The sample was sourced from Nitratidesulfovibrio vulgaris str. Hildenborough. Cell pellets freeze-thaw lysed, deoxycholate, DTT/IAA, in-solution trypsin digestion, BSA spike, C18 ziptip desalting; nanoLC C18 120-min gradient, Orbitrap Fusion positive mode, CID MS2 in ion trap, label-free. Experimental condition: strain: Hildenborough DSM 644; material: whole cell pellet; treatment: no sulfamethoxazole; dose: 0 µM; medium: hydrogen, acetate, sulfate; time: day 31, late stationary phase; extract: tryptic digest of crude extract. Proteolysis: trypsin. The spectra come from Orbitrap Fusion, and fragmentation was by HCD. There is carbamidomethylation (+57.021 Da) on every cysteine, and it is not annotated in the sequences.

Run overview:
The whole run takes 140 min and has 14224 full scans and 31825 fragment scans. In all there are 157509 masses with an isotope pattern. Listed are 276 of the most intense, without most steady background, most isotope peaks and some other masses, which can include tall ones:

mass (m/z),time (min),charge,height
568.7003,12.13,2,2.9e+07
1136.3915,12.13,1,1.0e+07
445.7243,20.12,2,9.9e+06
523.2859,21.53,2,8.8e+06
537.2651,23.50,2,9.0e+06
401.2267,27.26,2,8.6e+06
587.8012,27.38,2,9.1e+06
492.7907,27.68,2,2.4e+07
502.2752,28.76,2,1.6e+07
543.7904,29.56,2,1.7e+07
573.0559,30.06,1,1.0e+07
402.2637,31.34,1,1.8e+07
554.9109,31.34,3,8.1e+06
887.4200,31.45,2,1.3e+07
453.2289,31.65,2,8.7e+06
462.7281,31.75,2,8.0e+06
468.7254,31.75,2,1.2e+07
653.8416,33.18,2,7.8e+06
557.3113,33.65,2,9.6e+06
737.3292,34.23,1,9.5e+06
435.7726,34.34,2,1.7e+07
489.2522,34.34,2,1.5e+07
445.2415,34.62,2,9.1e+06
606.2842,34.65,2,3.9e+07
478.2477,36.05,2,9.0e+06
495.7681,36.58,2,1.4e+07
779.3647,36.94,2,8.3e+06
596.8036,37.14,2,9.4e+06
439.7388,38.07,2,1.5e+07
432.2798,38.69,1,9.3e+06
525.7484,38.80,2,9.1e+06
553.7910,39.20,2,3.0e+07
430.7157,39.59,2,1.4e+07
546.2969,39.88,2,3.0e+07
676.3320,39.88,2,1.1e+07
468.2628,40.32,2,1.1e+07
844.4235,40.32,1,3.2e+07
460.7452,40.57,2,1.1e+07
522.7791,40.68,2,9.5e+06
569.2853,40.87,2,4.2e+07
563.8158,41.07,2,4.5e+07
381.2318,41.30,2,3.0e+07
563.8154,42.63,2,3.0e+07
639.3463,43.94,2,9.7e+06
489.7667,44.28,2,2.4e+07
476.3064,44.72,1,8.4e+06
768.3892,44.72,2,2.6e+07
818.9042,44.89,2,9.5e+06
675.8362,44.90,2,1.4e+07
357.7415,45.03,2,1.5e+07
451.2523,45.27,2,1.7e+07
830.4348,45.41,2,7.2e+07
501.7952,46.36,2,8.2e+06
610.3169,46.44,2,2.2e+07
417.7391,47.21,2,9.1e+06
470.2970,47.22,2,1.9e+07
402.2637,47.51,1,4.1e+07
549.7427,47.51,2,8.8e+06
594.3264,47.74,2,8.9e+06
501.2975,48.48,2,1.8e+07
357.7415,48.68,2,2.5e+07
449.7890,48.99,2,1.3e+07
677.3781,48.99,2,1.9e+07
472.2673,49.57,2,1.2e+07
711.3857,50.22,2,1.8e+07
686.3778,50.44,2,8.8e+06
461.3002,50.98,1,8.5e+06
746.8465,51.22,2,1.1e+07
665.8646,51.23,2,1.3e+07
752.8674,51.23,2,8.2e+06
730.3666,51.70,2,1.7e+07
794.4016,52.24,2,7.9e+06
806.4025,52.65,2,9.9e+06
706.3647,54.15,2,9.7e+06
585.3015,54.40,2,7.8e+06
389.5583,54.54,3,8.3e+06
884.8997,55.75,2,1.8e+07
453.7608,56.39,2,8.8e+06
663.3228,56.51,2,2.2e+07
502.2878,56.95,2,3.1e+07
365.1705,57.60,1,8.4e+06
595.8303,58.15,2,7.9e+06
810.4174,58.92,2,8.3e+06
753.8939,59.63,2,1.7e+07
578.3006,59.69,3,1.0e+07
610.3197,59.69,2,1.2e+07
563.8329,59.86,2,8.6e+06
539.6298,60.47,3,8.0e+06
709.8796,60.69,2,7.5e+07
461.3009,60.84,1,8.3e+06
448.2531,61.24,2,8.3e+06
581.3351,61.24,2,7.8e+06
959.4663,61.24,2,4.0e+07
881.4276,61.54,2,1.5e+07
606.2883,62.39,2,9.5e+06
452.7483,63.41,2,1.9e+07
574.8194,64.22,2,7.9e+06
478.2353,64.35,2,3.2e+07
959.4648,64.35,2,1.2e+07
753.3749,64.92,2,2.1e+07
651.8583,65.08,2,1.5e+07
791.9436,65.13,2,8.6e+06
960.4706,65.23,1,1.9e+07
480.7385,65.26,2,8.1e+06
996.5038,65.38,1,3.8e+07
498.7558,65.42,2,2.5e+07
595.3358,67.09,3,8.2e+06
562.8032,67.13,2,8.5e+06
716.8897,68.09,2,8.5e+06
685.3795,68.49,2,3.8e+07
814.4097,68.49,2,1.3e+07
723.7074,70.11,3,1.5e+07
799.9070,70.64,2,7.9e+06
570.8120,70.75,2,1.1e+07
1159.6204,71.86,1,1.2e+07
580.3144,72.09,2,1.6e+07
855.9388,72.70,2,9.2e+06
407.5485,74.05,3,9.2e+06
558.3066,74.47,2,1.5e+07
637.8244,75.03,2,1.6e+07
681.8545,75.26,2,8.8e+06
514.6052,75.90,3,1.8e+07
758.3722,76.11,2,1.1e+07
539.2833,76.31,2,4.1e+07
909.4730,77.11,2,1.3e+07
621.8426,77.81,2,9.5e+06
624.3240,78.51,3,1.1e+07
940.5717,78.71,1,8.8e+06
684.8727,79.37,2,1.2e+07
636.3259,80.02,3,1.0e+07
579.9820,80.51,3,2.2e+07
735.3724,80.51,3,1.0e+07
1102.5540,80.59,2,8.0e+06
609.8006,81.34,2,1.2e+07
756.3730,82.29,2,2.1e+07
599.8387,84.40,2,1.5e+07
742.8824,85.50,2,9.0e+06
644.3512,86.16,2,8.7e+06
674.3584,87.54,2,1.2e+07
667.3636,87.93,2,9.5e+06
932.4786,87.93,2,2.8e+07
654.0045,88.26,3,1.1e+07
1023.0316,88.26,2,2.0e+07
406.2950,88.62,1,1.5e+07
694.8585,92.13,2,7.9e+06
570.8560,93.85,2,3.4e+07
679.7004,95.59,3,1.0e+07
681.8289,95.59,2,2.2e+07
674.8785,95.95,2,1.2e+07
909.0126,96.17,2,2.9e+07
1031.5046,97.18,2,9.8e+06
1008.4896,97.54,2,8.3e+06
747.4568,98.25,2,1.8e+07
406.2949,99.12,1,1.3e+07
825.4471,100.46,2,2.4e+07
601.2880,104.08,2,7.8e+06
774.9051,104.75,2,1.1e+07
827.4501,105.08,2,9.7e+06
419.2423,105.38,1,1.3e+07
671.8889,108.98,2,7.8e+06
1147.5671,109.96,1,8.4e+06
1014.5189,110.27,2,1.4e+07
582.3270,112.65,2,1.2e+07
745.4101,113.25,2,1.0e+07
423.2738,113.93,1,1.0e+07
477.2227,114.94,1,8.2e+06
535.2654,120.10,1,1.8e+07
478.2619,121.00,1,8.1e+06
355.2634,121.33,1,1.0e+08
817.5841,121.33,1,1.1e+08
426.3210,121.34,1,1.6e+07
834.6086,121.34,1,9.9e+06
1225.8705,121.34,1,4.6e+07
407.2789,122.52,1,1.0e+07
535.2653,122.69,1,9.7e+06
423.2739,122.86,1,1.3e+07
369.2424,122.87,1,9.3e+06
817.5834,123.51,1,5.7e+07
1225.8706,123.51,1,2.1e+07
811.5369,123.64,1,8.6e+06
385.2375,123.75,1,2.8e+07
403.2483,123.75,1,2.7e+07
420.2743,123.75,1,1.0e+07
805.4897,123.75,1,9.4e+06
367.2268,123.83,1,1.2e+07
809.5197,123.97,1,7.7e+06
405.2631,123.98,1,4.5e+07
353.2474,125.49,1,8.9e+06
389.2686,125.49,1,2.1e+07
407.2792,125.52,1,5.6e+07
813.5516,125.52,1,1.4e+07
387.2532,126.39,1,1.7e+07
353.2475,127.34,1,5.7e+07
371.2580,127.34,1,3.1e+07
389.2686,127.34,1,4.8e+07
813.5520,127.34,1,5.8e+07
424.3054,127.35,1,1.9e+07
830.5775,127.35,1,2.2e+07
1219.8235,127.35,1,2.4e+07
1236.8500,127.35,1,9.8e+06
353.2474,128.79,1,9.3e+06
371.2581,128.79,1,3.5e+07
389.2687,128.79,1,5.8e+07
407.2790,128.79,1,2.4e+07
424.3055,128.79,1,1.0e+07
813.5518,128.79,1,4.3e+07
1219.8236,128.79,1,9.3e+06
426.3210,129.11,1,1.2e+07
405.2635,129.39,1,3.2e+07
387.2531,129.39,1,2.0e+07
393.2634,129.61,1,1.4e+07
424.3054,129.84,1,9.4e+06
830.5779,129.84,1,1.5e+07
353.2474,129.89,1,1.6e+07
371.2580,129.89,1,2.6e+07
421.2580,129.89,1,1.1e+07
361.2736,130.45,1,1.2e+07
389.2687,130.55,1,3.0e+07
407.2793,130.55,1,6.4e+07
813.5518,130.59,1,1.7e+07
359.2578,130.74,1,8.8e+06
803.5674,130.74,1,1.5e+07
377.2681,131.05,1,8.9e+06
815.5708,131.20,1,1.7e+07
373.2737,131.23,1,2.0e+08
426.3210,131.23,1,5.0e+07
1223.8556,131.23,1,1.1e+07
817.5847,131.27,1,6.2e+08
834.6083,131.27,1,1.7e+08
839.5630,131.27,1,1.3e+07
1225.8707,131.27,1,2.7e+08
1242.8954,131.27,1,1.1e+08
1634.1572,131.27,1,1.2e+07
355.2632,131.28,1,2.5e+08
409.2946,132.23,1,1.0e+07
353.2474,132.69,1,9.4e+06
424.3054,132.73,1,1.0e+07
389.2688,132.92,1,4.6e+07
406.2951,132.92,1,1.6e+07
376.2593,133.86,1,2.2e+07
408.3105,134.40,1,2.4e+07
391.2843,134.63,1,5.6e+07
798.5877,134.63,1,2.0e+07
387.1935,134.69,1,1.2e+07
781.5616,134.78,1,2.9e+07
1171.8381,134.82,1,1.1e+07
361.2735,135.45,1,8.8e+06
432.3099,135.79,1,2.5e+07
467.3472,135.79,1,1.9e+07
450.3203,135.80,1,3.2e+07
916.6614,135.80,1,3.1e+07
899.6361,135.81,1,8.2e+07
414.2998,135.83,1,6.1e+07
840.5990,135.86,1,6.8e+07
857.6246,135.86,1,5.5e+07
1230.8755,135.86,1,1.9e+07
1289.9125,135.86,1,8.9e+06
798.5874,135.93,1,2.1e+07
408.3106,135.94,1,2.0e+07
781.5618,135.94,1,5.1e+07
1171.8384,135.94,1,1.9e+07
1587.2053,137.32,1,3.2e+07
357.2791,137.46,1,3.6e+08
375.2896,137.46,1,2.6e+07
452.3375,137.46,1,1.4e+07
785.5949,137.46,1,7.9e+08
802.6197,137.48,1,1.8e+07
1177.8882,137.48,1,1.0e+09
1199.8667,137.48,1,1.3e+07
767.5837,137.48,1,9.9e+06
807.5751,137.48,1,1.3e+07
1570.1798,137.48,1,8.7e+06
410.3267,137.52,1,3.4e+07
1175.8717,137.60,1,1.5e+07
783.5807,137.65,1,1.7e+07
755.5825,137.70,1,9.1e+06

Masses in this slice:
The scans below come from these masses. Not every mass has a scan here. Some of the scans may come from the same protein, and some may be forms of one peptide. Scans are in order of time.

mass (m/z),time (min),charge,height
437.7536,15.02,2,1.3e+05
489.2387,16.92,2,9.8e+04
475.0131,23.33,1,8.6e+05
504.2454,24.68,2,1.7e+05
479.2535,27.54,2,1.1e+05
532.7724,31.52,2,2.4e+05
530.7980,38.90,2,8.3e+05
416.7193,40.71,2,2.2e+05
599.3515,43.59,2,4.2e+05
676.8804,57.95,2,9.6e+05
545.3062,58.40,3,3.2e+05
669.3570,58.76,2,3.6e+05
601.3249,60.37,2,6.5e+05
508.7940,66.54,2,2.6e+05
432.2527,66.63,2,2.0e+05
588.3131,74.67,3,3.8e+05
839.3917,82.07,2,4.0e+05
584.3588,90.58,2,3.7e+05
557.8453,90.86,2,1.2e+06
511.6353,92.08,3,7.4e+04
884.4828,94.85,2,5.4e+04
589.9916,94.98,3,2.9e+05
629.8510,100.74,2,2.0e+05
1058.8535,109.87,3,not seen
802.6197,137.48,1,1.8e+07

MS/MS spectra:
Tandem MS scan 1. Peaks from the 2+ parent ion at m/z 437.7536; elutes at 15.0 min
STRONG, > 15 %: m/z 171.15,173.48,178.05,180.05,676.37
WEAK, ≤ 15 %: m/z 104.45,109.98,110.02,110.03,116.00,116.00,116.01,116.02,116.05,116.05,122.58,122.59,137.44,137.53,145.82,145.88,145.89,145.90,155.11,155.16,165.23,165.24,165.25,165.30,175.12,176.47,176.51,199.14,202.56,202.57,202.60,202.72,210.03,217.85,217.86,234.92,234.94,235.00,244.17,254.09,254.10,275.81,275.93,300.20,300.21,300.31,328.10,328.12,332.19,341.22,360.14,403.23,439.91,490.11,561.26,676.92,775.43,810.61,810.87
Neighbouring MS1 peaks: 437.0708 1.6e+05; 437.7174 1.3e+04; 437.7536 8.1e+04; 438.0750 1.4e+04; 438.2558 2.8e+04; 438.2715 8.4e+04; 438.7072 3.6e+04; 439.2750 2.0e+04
Ions assigned: nothing assigned
Potential peptides: unidentified

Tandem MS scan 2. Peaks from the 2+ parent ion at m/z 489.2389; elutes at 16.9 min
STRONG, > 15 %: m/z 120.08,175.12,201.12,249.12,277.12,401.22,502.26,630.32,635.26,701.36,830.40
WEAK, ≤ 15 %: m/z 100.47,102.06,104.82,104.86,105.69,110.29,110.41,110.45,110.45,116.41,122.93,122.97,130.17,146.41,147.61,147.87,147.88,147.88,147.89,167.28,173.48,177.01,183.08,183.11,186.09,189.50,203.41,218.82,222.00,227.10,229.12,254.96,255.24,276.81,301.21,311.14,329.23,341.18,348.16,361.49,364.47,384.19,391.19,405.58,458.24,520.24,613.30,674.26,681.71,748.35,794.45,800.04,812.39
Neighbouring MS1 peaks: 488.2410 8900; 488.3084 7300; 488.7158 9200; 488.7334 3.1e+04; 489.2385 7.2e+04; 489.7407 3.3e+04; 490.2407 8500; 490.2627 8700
Ions assigned:
y1+ 175.12
y3+ 401.22
y4+ 502.26
y5+ 630.32
y6+ 701.36
y7+ 830.40
b2+ 277.12
b3+ 348.16
y3-NH3+ 384.19
y5-NH3+ 613.30
y7-H2O+ 812.39
a2+ 249.12
internal-PE 227.10
E immonium 102.06
F immonium 120.08
Potential peptides:
  FEAQTPER, high, 99%

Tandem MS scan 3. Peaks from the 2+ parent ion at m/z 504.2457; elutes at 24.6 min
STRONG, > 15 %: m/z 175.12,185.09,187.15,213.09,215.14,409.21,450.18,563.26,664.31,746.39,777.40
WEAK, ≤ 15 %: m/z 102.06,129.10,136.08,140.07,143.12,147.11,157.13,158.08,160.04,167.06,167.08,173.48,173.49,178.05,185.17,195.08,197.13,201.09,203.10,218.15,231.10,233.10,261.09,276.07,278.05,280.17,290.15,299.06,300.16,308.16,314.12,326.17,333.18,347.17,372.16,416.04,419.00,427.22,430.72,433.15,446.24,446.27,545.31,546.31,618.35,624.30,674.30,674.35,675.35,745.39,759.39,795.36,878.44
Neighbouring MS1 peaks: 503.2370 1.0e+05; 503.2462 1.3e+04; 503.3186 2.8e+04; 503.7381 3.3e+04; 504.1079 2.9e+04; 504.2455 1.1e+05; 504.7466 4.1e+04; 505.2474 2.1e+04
Ions assigned:
y1+ 175.12
y2+ 290.15
y3+ 450.18
y4+ 563.26
y5+ 664.31
y6+ 777.40
y7+ 878.44
b2+ 231.10
y3-NH3+ 433.15
y6-H2O+ 759.39
y7-H2O++ 430.72
b2-H2O+ 213.09
b3-H2O+ 326.17
b4-H2O+ 427.22
a1+ 102.06
a2+ 203.10
internal-TL-CO 187.15
internal-TL-H2O 197.13
internal-TL 215.14
internal-CD 276.07
Potential peptides:
  ETLTICDR, high, 99%
Likely interfering peptide: EMAEVVGDR, 2+, precursor 503.24. Ions: b2+ 261.09, y3+ 347.17, y4+ 446.24, y5+ 545.31, y6+ 674.35, y7+ 745.39

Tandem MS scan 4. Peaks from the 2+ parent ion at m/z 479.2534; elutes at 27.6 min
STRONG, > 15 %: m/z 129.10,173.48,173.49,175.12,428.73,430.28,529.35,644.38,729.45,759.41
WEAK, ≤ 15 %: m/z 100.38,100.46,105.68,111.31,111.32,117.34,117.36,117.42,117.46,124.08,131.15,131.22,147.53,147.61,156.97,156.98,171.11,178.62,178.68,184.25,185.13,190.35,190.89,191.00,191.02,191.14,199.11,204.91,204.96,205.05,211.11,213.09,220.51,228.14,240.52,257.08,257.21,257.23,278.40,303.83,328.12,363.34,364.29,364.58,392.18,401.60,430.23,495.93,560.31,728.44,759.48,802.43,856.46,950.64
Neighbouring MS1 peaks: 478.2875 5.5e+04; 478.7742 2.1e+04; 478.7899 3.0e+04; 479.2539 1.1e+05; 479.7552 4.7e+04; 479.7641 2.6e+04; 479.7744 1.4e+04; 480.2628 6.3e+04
Ions assigned:
y1+ 175.12
y4+ 430.28
y5+ 529.35
y6+ 644.38
y7+ 759.41
y8+ 856.46
y8++ 428.73
b2+ 199.11
a2+ 171.11
internal-PDD 328.12
Potential peptides:
  TPDDVAALR, high, 99%

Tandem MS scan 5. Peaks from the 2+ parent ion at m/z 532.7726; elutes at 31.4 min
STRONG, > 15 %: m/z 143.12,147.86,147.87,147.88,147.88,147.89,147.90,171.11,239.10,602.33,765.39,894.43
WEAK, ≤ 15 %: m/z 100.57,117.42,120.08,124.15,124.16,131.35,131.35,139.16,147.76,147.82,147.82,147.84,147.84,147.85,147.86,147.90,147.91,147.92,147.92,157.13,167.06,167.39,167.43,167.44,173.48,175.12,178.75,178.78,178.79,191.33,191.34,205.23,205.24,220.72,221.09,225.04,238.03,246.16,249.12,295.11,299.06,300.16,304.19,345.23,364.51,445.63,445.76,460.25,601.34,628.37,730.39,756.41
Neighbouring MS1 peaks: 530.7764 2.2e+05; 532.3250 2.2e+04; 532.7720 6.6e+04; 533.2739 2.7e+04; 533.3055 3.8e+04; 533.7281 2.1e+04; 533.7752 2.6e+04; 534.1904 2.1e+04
Ions assigned:
y1+ 175.12
y3+ 345.23
y4+ 460.25
y6+ 602.33
y7+ 765.39
y8+ 894.43
b2+ 171.11
b3+ 300.16
a2+ 143.12
Potential peptides:
  AVEYAADLGR, high, 99%

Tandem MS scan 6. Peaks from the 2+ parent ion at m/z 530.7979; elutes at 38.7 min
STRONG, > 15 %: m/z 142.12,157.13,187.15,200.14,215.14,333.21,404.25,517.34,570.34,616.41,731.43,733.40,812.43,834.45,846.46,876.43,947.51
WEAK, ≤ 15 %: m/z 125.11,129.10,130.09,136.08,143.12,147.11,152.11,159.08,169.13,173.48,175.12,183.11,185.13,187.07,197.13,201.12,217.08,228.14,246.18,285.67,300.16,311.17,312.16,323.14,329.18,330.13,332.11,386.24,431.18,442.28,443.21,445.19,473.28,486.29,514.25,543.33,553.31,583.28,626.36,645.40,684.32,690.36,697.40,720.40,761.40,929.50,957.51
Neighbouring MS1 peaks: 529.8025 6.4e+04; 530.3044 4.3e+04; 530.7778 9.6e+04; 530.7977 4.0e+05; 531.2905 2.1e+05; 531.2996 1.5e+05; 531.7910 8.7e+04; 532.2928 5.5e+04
Ions assigned:
y1+ 147.11
y2+ 246.18
y3+ 333.21
y4+ 404.25
y5+ 517.34
y6+ 616.41
y7+ 731.43
y8+ 846.46
y9+ 947.51
b2+ 215.14
b4+ 445.19
y1-H2O+ 129.10
y1-NH3+ 130.09
y4-H2O+ 386.24
y9-H2O+ 929.50
b2-H2O+ 197.13
b3-H2O+ 312.16
a2+ 187.15
internal-AS 159.08
internal-TD 217.08
internal-DDV 330.13
internal-TDD 332.11
internal-TDDV 431.18
internal-DDVI 443.21
Potential peptides:
  LTDDVIASVK, high, 99%
Likely interfering peptide: AIDAM[+15.9949]TPIGR, 2+, precursor 530.77. Ions: y1+ 175.12, b2+ 185.13, b3+ 300.16, y4+ 442.28, y5+ 543.33, y6+ 690.36, y7+ 761.40, y8+ 876.43

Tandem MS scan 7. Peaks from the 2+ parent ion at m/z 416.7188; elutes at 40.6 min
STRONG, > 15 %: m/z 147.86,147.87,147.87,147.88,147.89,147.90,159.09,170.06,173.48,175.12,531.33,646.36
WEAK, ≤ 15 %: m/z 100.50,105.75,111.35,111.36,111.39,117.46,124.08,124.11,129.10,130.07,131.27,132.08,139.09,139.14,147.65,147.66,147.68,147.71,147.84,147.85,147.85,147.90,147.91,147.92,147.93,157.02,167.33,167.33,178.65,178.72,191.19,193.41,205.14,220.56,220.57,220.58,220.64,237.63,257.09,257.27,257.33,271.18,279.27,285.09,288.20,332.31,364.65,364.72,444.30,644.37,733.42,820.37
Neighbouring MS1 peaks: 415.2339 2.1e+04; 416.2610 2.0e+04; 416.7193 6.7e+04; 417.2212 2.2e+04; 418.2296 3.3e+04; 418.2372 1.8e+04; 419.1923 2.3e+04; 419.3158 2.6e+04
Ions assigned:
y1+ 175.12
y2+ 288.20
y4+ 444.30
y5+ 531.33
y6+ 646.36
y2-NH3+ 271.18
W immonium 159.09
Potential peptides:
  WDSGVLR, fairly high, 95%

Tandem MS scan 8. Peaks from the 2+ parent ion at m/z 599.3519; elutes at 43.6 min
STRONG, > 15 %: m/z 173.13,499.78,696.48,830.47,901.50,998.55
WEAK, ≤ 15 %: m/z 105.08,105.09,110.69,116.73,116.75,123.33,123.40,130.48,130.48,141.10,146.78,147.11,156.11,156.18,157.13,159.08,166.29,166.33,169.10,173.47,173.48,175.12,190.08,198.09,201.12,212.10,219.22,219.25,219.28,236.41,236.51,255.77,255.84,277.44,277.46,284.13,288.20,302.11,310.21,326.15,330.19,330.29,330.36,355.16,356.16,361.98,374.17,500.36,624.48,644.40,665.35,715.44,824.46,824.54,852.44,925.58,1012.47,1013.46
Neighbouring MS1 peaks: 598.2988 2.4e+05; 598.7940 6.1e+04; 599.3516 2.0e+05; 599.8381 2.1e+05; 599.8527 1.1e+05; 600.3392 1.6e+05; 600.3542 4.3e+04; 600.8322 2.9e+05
Ions assigned:
y1+ 175.12
y2+ 288.20
y4+ 500.36
y6+ 696.48
y7+ 824.54
y8+ 925.58
b2+ 159.08
b4+ 374.17
b4-H2O+ 356.16
internal-PVL 310.21
Potential peptides:
  ASNTQPVLVLR, high, 99%
Likely interfering peptide: TVPADALEVGVK, 2+, precursor 599.84. Ions: y1+ 147.11, b2+ 201.12, y6+ 644.40, y7+ 715.44, y8+ 830.47, y9+ 901.50, y10+ 998.55

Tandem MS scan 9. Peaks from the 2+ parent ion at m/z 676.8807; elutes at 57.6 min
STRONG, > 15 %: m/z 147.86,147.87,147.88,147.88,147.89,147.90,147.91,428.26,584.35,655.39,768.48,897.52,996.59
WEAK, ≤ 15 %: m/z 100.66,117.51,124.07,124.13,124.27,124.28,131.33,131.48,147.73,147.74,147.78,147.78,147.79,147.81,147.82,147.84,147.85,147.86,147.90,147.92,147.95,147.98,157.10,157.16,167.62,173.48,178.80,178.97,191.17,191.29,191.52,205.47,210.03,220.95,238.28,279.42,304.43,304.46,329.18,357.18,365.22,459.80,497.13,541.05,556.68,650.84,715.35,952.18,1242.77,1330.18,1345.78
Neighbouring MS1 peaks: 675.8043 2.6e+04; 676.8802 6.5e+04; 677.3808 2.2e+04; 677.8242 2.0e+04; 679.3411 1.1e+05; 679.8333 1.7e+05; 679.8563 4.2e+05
Ions assigned:
y4+ 428.26
y6+ 584.35
y7+ 655.39
y8+ 768.48
y9+ 897.52
y10+ 996.59
b2+ 157.10
b4+ 357.18
a4+ 329.18
Potential peptides:
  VGAEVEIAGVPVGR, high, 99%

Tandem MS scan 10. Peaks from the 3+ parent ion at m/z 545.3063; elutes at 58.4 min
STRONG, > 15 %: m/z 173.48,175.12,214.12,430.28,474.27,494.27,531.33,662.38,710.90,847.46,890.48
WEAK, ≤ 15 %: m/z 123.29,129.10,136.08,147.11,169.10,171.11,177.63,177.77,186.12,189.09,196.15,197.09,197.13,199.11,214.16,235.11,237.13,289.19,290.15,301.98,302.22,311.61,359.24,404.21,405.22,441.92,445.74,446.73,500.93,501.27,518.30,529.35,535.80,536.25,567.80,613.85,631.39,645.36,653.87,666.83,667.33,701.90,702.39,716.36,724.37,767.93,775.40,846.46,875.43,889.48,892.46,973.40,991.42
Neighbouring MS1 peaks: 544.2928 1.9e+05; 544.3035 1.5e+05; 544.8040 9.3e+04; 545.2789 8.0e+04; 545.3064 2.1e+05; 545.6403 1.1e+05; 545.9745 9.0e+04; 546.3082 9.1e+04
Against scan 4, the neutral mass is about 676.40 Da heavier. Recurring here: scan 4's y1+, y4+ and y5+.
Ions assigned:
y1+ 175.12
y3+ 359.24
y4+ 430.28
y5+ 529.35
y11++ 613.85
y12++ 662.38
y12+++ 441.92
y13++ 710.90
y13+++ 474.27
y14++ 767.93
b2+ 214.12
y13-H2O++ 701.90
y13-NH3++ 702.39
b2-NH3+ 197.09
a2+ 186.12
internal-VA 171.11
internal-TP 199.11
Potential peptides:
  VNPPLRTPDDVAALR, high, 99%

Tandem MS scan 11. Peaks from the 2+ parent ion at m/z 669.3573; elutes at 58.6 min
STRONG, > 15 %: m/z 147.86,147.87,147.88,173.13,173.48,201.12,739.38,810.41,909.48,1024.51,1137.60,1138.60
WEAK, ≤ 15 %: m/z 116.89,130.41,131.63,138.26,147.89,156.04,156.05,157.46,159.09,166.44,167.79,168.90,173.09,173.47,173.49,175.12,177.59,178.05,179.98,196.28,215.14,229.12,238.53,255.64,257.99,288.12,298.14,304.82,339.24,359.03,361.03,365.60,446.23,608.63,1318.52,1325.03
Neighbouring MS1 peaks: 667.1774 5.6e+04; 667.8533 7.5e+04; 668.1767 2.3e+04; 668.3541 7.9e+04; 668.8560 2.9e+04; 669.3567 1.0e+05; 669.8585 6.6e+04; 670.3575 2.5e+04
Ions assigned:
y1+ 175.12
y6+ 739.38
y7+ 810.41
y8+ 909.48
y9+ 1024.51
y10+ 1137.60
b2+ 201.12
a2+ 173.13
internal-ID 229.12
y10+ iso1 1138.60
Potential peptides:
  TVIDVASQYVSR, high, 99%

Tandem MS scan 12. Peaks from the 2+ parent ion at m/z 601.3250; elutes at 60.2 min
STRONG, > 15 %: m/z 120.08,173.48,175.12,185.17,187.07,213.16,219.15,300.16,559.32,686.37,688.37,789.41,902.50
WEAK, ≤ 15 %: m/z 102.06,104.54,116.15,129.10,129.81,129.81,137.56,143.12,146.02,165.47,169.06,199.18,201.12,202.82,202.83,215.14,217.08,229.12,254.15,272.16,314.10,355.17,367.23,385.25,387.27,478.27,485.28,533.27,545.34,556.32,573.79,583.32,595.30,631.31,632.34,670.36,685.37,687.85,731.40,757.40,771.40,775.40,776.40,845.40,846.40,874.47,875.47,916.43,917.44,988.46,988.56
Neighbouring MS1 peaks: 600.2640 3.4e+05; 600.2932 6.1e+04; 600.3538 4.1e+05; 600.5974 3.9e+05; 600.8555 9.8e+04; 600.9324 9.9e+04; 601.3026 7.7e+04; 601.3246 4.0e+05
Ions assigned:
y1+ 175.12
y3+ 387.27
y5+ 559.32
y6+ 688.37
y7+ 789.41
y8+ 902.50
b2+ 187.07
b3+ 300.16
y6-H2O+ 670.36
y7-H2O+ 771.40
b2-H2O+ 169.06
a1+ 102.06
a3+ 272.16
internal-LV-CO 185.17
internal-DL-CO 201.12
internal-LV 213.16
internal-LT 215.14
internal-DL 229.12
internal-GLLT 385.25
Potential peptides:
  EGLLTEGDLVR, high, 99%

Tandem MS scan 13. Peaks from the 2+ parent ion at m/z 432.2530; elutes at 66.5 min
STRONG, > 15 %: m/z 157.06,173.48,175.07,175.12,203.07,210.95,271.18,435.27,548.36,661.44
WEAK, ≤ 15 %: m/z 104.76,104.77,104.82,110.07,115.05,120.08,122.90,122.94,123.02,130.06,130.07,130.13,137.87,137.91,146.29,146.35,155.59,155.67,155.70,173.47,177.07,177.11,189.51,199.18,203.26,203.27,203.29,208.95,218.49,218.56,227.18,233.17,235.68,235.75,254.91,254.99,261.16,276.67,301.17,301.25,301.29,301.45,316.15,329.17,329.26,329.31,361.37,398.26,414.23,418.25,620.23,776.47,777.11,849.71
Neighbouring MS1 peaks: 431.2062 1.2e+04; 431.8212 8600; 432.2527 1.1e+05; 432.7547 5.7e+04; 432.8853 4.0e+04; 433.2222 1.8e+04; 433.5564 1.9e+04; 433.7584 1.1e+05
Ions assigned:
y1+ 175.12
y3+ 435.27
y4+ 548.36
y5+ 661.44
y6+ 776.47
b2+ 203.07
b3+ 316.15
y2-NH3+ 271.18
y3-NH3+ 418.25
a2+ 175.07
internal-IL-CO 199.18
internal-IL 227.18
internal-LF-CO 233.17
internal-LF 261.16
F immonium 120.08
Potential peptides:
  SDILFLR, high, 99%

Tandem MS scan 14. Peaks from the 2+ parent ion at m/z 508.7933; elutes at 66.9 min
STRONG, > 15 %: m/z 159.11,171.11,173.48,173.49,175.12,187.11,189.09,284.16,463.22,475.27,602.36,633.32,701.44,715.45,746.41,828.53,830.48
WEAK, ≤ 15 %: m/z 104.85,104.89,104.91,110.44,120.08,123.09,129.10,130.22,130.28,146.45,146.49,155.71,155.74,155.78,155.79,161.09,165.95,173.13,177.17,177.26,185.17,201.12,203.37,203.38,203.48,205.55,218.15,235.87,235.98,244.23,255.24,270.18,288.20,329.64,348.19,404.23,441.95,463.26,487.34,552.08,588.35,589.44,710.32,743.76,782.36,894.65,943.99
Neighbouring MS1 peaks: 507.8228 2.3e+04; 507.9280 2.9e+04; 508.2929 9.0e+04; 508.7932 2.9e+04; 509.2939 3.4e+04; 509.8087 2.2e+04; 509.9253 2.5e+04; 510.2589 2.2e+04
Ions assigned:
y2+ 218.15
y3+ 404.23
y4+ 475.27
y5+ 588.35
y6+ 701.44
y7+ 830.48
b2+ 187.11
y1-H2O+ 129.10
y2-NH3+ 201.12
a2+ 159.11
Potential peptides:
  SVELIAWAK, high, 99%

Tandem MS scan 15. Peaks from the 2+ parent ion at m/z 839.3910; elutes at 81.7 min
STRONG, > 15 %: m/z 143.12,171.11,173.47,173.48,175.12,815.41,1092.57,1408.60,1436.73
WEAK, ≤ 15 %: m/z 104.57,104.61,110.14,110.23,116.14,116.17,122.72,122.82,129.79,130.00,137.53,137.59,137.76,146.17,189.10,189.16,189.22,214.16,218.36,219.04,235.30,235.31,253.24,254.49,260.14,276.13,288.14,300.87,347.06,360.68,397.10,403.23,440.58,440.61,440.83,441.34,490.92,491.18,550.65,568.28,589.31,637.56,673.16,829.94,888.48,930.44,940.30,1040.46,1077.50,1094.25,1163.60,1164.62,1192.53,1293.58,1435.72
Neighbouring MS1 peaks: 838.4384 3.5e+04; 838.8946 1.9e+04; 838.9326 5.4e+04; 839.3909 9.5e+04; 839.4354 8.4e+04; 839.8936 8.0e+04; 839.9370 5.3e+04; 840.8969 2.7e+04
Ions assigned:
y1+ 175.12
y3+ 403.23
y4+ 589.31
y6+ 815.41
y7+ 930.44
y8+ 1077.50
y9+ 1192.53
y10+ 1293.58
y11+ 1408.60
b2+ 171.11
a2+ 143.12
Potential peptides:
  GIVDTDFDPEWVER, high, 99%

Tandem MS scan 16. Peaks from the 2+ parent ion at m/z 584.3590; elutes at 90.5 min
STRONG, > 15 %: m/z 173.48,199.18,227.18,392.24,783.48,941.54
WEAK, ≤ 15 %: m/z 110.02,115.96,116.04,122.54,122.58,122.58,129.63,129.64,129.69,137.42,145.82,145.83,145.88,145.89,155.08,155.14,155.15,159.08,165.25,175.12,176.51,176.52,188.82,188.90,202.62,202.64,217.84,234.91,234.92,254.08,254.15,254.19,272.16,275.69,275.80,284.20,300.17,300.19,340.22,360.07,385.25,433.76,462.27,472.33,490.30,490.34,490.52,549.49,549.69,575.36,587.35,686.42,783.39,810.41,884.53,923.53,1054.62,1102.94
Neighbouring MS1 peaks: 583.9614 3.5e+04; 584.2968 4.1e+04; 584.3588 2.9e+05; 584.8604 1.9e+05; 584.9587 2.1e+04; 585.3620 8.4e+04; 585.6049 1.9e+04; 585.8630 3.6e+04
Ions assigned:
y1+ 175.12
y4+ 472.33
y5+ 587.35
y6+ 686.42
y7+ 783.48
y7++ 392.24
y8+ 884.53
y9+ 941.54
y10+ 1054.62
b2+ 227.18
b3+ 284.20
b4+ 385.25
y8-H2O++ 433.76
y9-H2O+ 923.53
y9-H2O++ 462.27
a2+ 199.18
p-H2O++ 575.36
internal-GT 159.08
internal-LGT-H2O 254.15
internal-LGT 272.16
Potential peptides:
  LLGTPVDLIAR, high, 99%

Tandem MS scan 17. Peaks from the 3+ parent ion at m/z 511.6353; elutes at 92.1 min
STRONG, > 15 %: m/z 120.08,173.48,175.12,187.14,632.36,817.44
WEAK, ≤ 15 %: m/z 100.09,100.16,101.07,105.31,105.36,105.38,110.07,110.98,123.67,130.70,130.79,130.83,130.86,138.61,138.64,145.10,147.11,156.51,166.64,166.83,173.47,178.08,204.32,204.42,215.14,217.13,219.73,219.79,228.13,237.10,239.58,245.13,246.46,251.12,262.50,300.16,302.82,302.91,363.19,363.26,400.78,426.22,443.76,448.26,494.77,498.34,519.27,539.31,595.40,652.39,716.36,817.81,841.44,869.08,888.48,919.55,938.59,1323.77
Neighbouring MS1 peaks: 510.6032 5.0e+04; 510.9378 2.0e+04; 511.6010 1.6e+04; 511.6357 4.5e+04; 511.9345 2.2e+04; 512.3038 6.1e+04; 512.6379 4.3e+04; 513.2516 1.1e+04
Ions assigned:
y1+ 175.12
y3+ 426.22
y4+ 539.31
y5+ 652.39
y8+ 919.55
a2+ 145.10
H immonium 110.07
Potential peptides:
  TALNLTGPILINHR, fairly high, 90%
Likely interfering peptide: TLADPFAGQLNMVR, 3+, precursor 511.60. Ions: b2+ 215.14, y4+ 519.27, y5+ 632.36, b7+ 716.36, y8+ 888.48

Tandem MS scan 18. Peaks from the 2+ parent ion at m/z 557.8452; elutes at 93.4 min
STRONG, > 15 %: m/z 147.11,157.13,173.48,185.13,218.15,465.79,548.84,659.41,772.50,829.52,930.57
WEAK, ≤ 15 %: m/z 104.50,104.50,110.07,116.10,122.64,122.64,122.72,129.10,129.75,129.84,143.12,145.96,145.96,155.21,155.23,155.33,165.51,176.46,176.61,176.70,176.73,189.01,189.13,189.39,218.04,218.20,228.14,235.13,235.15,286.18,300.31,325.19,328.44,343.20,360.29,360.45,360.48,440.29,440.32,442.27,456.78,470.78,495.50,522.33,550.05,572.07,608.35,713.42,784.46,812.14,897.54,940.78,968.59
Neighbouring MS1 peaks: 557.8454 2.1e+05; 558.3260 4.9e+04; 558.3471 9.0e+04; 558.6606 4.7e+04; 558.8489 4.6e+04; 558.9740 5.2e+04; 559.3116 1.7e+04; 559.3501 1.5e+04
Ions assigned: nothing assigned
Potential peptides: unassigned

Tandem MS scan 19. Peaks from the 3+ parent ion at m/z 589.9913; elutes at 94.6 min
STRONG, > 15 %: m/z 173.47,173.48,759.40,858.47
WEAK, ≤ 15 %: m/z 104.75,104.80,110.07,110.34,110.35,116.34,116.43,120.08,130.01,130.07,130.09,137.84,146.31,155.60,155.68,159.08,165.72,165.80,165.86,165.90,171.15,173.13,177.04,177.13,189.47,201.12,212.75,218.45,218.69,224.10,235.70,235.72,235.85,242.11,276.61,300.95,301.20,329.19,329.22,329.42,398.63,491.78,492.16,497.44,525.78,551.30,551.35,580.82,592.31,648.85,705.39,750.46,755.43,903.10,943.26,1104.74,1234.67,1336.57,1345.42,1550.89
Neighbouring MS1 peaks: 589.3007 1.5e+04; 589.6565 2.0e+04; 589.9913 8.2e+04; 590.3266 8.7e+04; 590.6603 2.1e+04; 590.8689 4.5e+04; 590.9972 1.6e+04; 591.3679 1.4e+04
Ions assigned:
y6+ 759.40
y7+ 858.47
y10++ 592.31
y11++ 648.85
y12++ 705.39
b2+ 159.08
b3-H2O+ 242.11
b8-H2O+ 755.43
H immonium 110.07
Potential peptides:
  GTTVLLTSHVVQELDR, fairly high, 90%

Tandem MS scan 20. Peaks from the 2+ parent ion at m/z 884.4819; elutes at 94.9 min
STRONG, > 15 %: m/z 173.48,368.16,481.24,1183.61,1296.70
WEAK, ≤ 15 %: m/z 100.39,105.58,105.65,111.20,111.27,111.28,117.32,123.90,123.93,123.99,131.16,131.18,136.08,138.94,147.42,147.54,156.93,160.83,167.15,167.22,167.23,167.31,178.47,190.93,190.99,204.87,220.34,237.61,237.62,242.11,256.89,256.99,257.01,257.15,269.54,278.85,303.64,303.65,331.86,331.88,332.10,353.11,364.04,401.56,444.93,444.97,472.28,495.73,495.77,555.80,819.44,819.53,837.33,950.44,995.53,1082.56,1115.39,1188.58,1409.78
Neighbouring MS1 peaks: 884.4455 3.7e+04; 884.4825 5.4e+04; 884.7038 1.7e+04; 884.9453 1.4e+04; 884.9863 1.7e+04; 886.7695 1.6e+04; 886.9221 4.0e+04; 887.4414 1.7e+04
Ions assigned:
y8+ 995.53
y9+ 1082.56
y10+ 1183.61
y11+ 1296.70
y12+ 1409.78
b5+ 472.28
b3-H2O+ 242.11
Potential peptides:
  GTTVLLTSHVVQELDR, fairly high, 90%

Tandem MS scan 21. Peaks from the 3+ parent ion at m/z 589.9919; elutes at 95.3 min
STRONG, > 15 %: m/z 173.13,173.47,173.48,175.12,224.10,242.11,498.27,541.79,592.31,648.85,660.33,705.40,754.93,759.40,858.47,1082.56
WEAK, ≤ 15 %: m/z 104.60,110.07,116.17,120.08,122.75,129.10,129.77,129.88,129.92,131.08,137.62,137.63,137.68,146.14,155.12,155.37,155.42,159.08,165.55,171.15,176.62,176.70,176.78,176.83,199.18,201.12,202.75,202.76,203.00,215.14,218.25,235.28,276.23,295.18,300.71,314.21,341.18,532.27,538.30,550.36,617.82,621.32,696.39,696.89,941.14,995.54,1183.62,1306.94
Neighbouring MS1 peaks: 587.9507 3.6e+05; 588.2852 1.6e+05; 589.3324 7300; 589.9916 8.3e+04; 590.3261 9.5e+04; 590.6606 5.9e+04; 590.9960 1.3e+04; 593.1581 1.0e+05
Same precursor as scan 19. Shared peaks include that scan's b2+, y6+, y7+, y10++, y11++ and y12++.
Ions assigned:
y1+ 175.12
y4+ 532.27
y5+ 660.33
y6+ 759.40
y7+ 858.47
y8+ 995.54
y8++ 498.27
y9+ 1082.56
y9++ 541.79
y10+ 1183.62
y10++ 592.31
y11++ 648.85
y12++ 705.40
y13++ 754.93
b2+ 159.08
y12-H2O++ 696.39
b3-H2O+ 242.11
b4-H2O+ 341.18
a2+ 131.08
internal-TV-CO 173.13
internal-TV 201.12
internal-LT 215.14
internal-TVL 314.21
H immonium 110.07
y12-H2O++ iso1 696.89
Potential peptides:
  GTTVLLTSHVVQELDR, high, 99%

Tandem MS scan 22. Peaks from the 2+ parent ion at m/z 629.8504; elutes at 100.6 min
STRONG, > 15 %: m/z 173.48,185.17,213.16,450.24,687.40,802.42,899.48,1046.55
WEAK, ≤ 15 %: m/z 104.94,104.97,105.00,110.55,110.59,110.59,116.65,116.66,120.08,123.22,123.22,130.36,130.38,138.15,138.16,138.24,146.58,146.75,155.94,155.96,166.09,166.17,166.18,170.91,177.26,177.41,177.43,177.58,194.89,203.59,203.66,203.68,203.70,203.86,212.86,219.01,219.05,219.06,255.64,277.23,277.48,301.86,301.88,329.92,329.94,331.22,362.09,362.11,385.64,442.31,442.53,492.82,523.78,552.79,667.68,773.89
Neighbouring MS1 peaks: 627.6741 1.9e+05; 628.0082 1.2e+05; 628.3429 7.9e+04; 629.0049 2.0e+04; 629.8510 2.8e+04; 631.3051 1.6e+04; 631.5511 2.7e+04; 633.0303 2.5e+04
Ions assigned:
y6+ 687.40
y7+ 802.42
y8+ 899.48
y8++ 450.24
y9+ 1046.55
y9++ 523.78
b2+ 213.16
a2+ 185.17
F immonium 120.08
Potential peptides:
  VIFPDGWGLVR, fairly high, 90%

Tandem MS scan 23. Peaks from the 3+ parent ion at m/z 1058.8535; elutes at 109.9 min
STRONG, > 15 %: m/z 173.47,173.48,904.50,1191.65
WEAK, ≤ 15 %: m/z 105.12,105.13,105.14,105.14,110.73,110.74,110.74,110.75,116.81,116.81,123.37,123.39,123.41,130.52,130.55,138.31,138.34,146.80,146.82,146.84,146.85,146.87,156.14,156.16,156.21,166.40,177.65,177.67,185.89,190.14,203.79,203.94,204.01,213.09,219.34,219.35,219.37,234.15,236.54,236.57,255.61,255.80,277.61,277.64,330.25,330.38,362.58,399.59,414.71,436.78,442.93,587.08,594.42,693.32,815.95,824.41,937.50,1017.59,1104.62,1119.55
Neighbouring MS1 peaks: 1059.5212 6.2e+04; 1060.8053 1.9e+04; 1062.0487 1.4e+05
Ions assigned:
y2+ 234.15
y8+ 904.50
y9+ 1017.59
y10+ 1104.62
y11+ 1191.65
y21++ 1119.55
b9+ 824.41
b10+ 937.50
b8-H2O+ 693.32
Potential peptides:
  LSPGGSPDILGN[+0.9840]GDEITETESSIDIESLISK, low, 60%

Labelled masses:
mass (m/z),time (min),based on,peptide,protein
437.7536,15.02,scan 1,not assigned,-
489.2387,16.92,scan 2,FEAQTPER,Phosphomannomutase (Q72E93)
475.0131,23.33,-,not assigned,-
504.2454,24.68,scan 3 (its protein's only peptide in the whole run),ETLTICDR,"ABC transporter, ATP-binding protein (Q72BK8) (rests on one peptide)"
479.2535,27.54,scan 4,TPDDVAALR,pyrC
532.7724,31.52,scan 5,AVEYAADLGR,pyrC
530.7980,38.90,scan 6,LTDDVIASVK,Mce/MlaD domain-containing protein (Q72CN9)
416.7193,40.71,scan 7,WDSGVLR,"ABC transporter, ATP-binding protein (Q729H1)"
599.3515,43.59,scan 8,ASNTQPVLVLR,Phosphomannomutase (Q72E93)
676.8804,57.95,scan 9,VGAEVEIAGVPVGR,Mce/MlaD domain-containing protein (Q72CN9)
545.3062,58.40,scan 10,VNPPLRTPDDVAALR,pyrC
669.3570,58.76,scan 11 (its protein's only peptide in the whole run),TVIDVASQYVSR,Methyltransferase type 11 (A0A0H3ABI4) (rests on one peptide)
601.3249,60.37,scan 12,EGLLTEGDLVR,pyrC
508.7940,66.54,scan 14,SVELIAWAK,pyrC
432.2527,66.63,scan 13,SDILFLR,pyrC
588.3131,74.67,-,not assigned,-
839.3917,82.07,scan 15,GIVDTDFDPEWVER,Phosphomannomutase (Q72E93)
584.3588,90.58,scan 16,LLGTPVDLIAR,pyrC
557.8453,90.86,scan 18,not assigned,-
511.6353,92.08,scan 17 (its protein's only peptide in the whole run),TALNLTGPILINHR,fliW (rests on one peptide)
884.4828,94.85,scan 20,GTTVLLTSHVVQELDR,"ABC transporter, ATP-binding protein (Q729H1)"
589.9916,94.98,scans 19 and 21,GTTVLLTSHVVQELDR,"ABC transporter, ATP-binding protein (Q729H1)"
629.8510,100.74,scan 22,VIFPDGWGLVR,Phosphomannomutase (Q72E93)
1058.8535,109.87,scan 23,LSPGGSPDILGN[+0.9840]GDEITETESSIDIESLISK (uncertain),"Mce/MlaD domain-containing protein (Q72CN9), if the peptide is right"
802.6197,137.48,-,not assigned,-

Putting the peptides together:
- Scans 2, 8, 15 and 22: 4 peptides of Phosphomannomutase (DVU_0685, Q72E93). These scans cover residues 16-29 and 404-433 of its 453 residues.
- Scans 4, 5, 10, 12, 13, 14 and 16: 7 peptides of Dihydroorotase (pyrC, Q727F3). These scans cover residues 2-8, 12-22, 166-175, 239-247, 278-292 and 342-352 of its 422 residues.
- Scans 6 and 9: 2 peptides of Mce/MlaD domain-containing protein (DVU_1244, Q72CN9). These scans cover residues 53-66 and 91-100 of its 148 residues. Scan 23 may belong here too.
- Scans 7, 19, 20 and 21: 2 peptides of ABC transporter, ATP-binding protein (DVU_2380, Q729H1). These scans cover residues 110-116 and 183-198 of its 301 residues.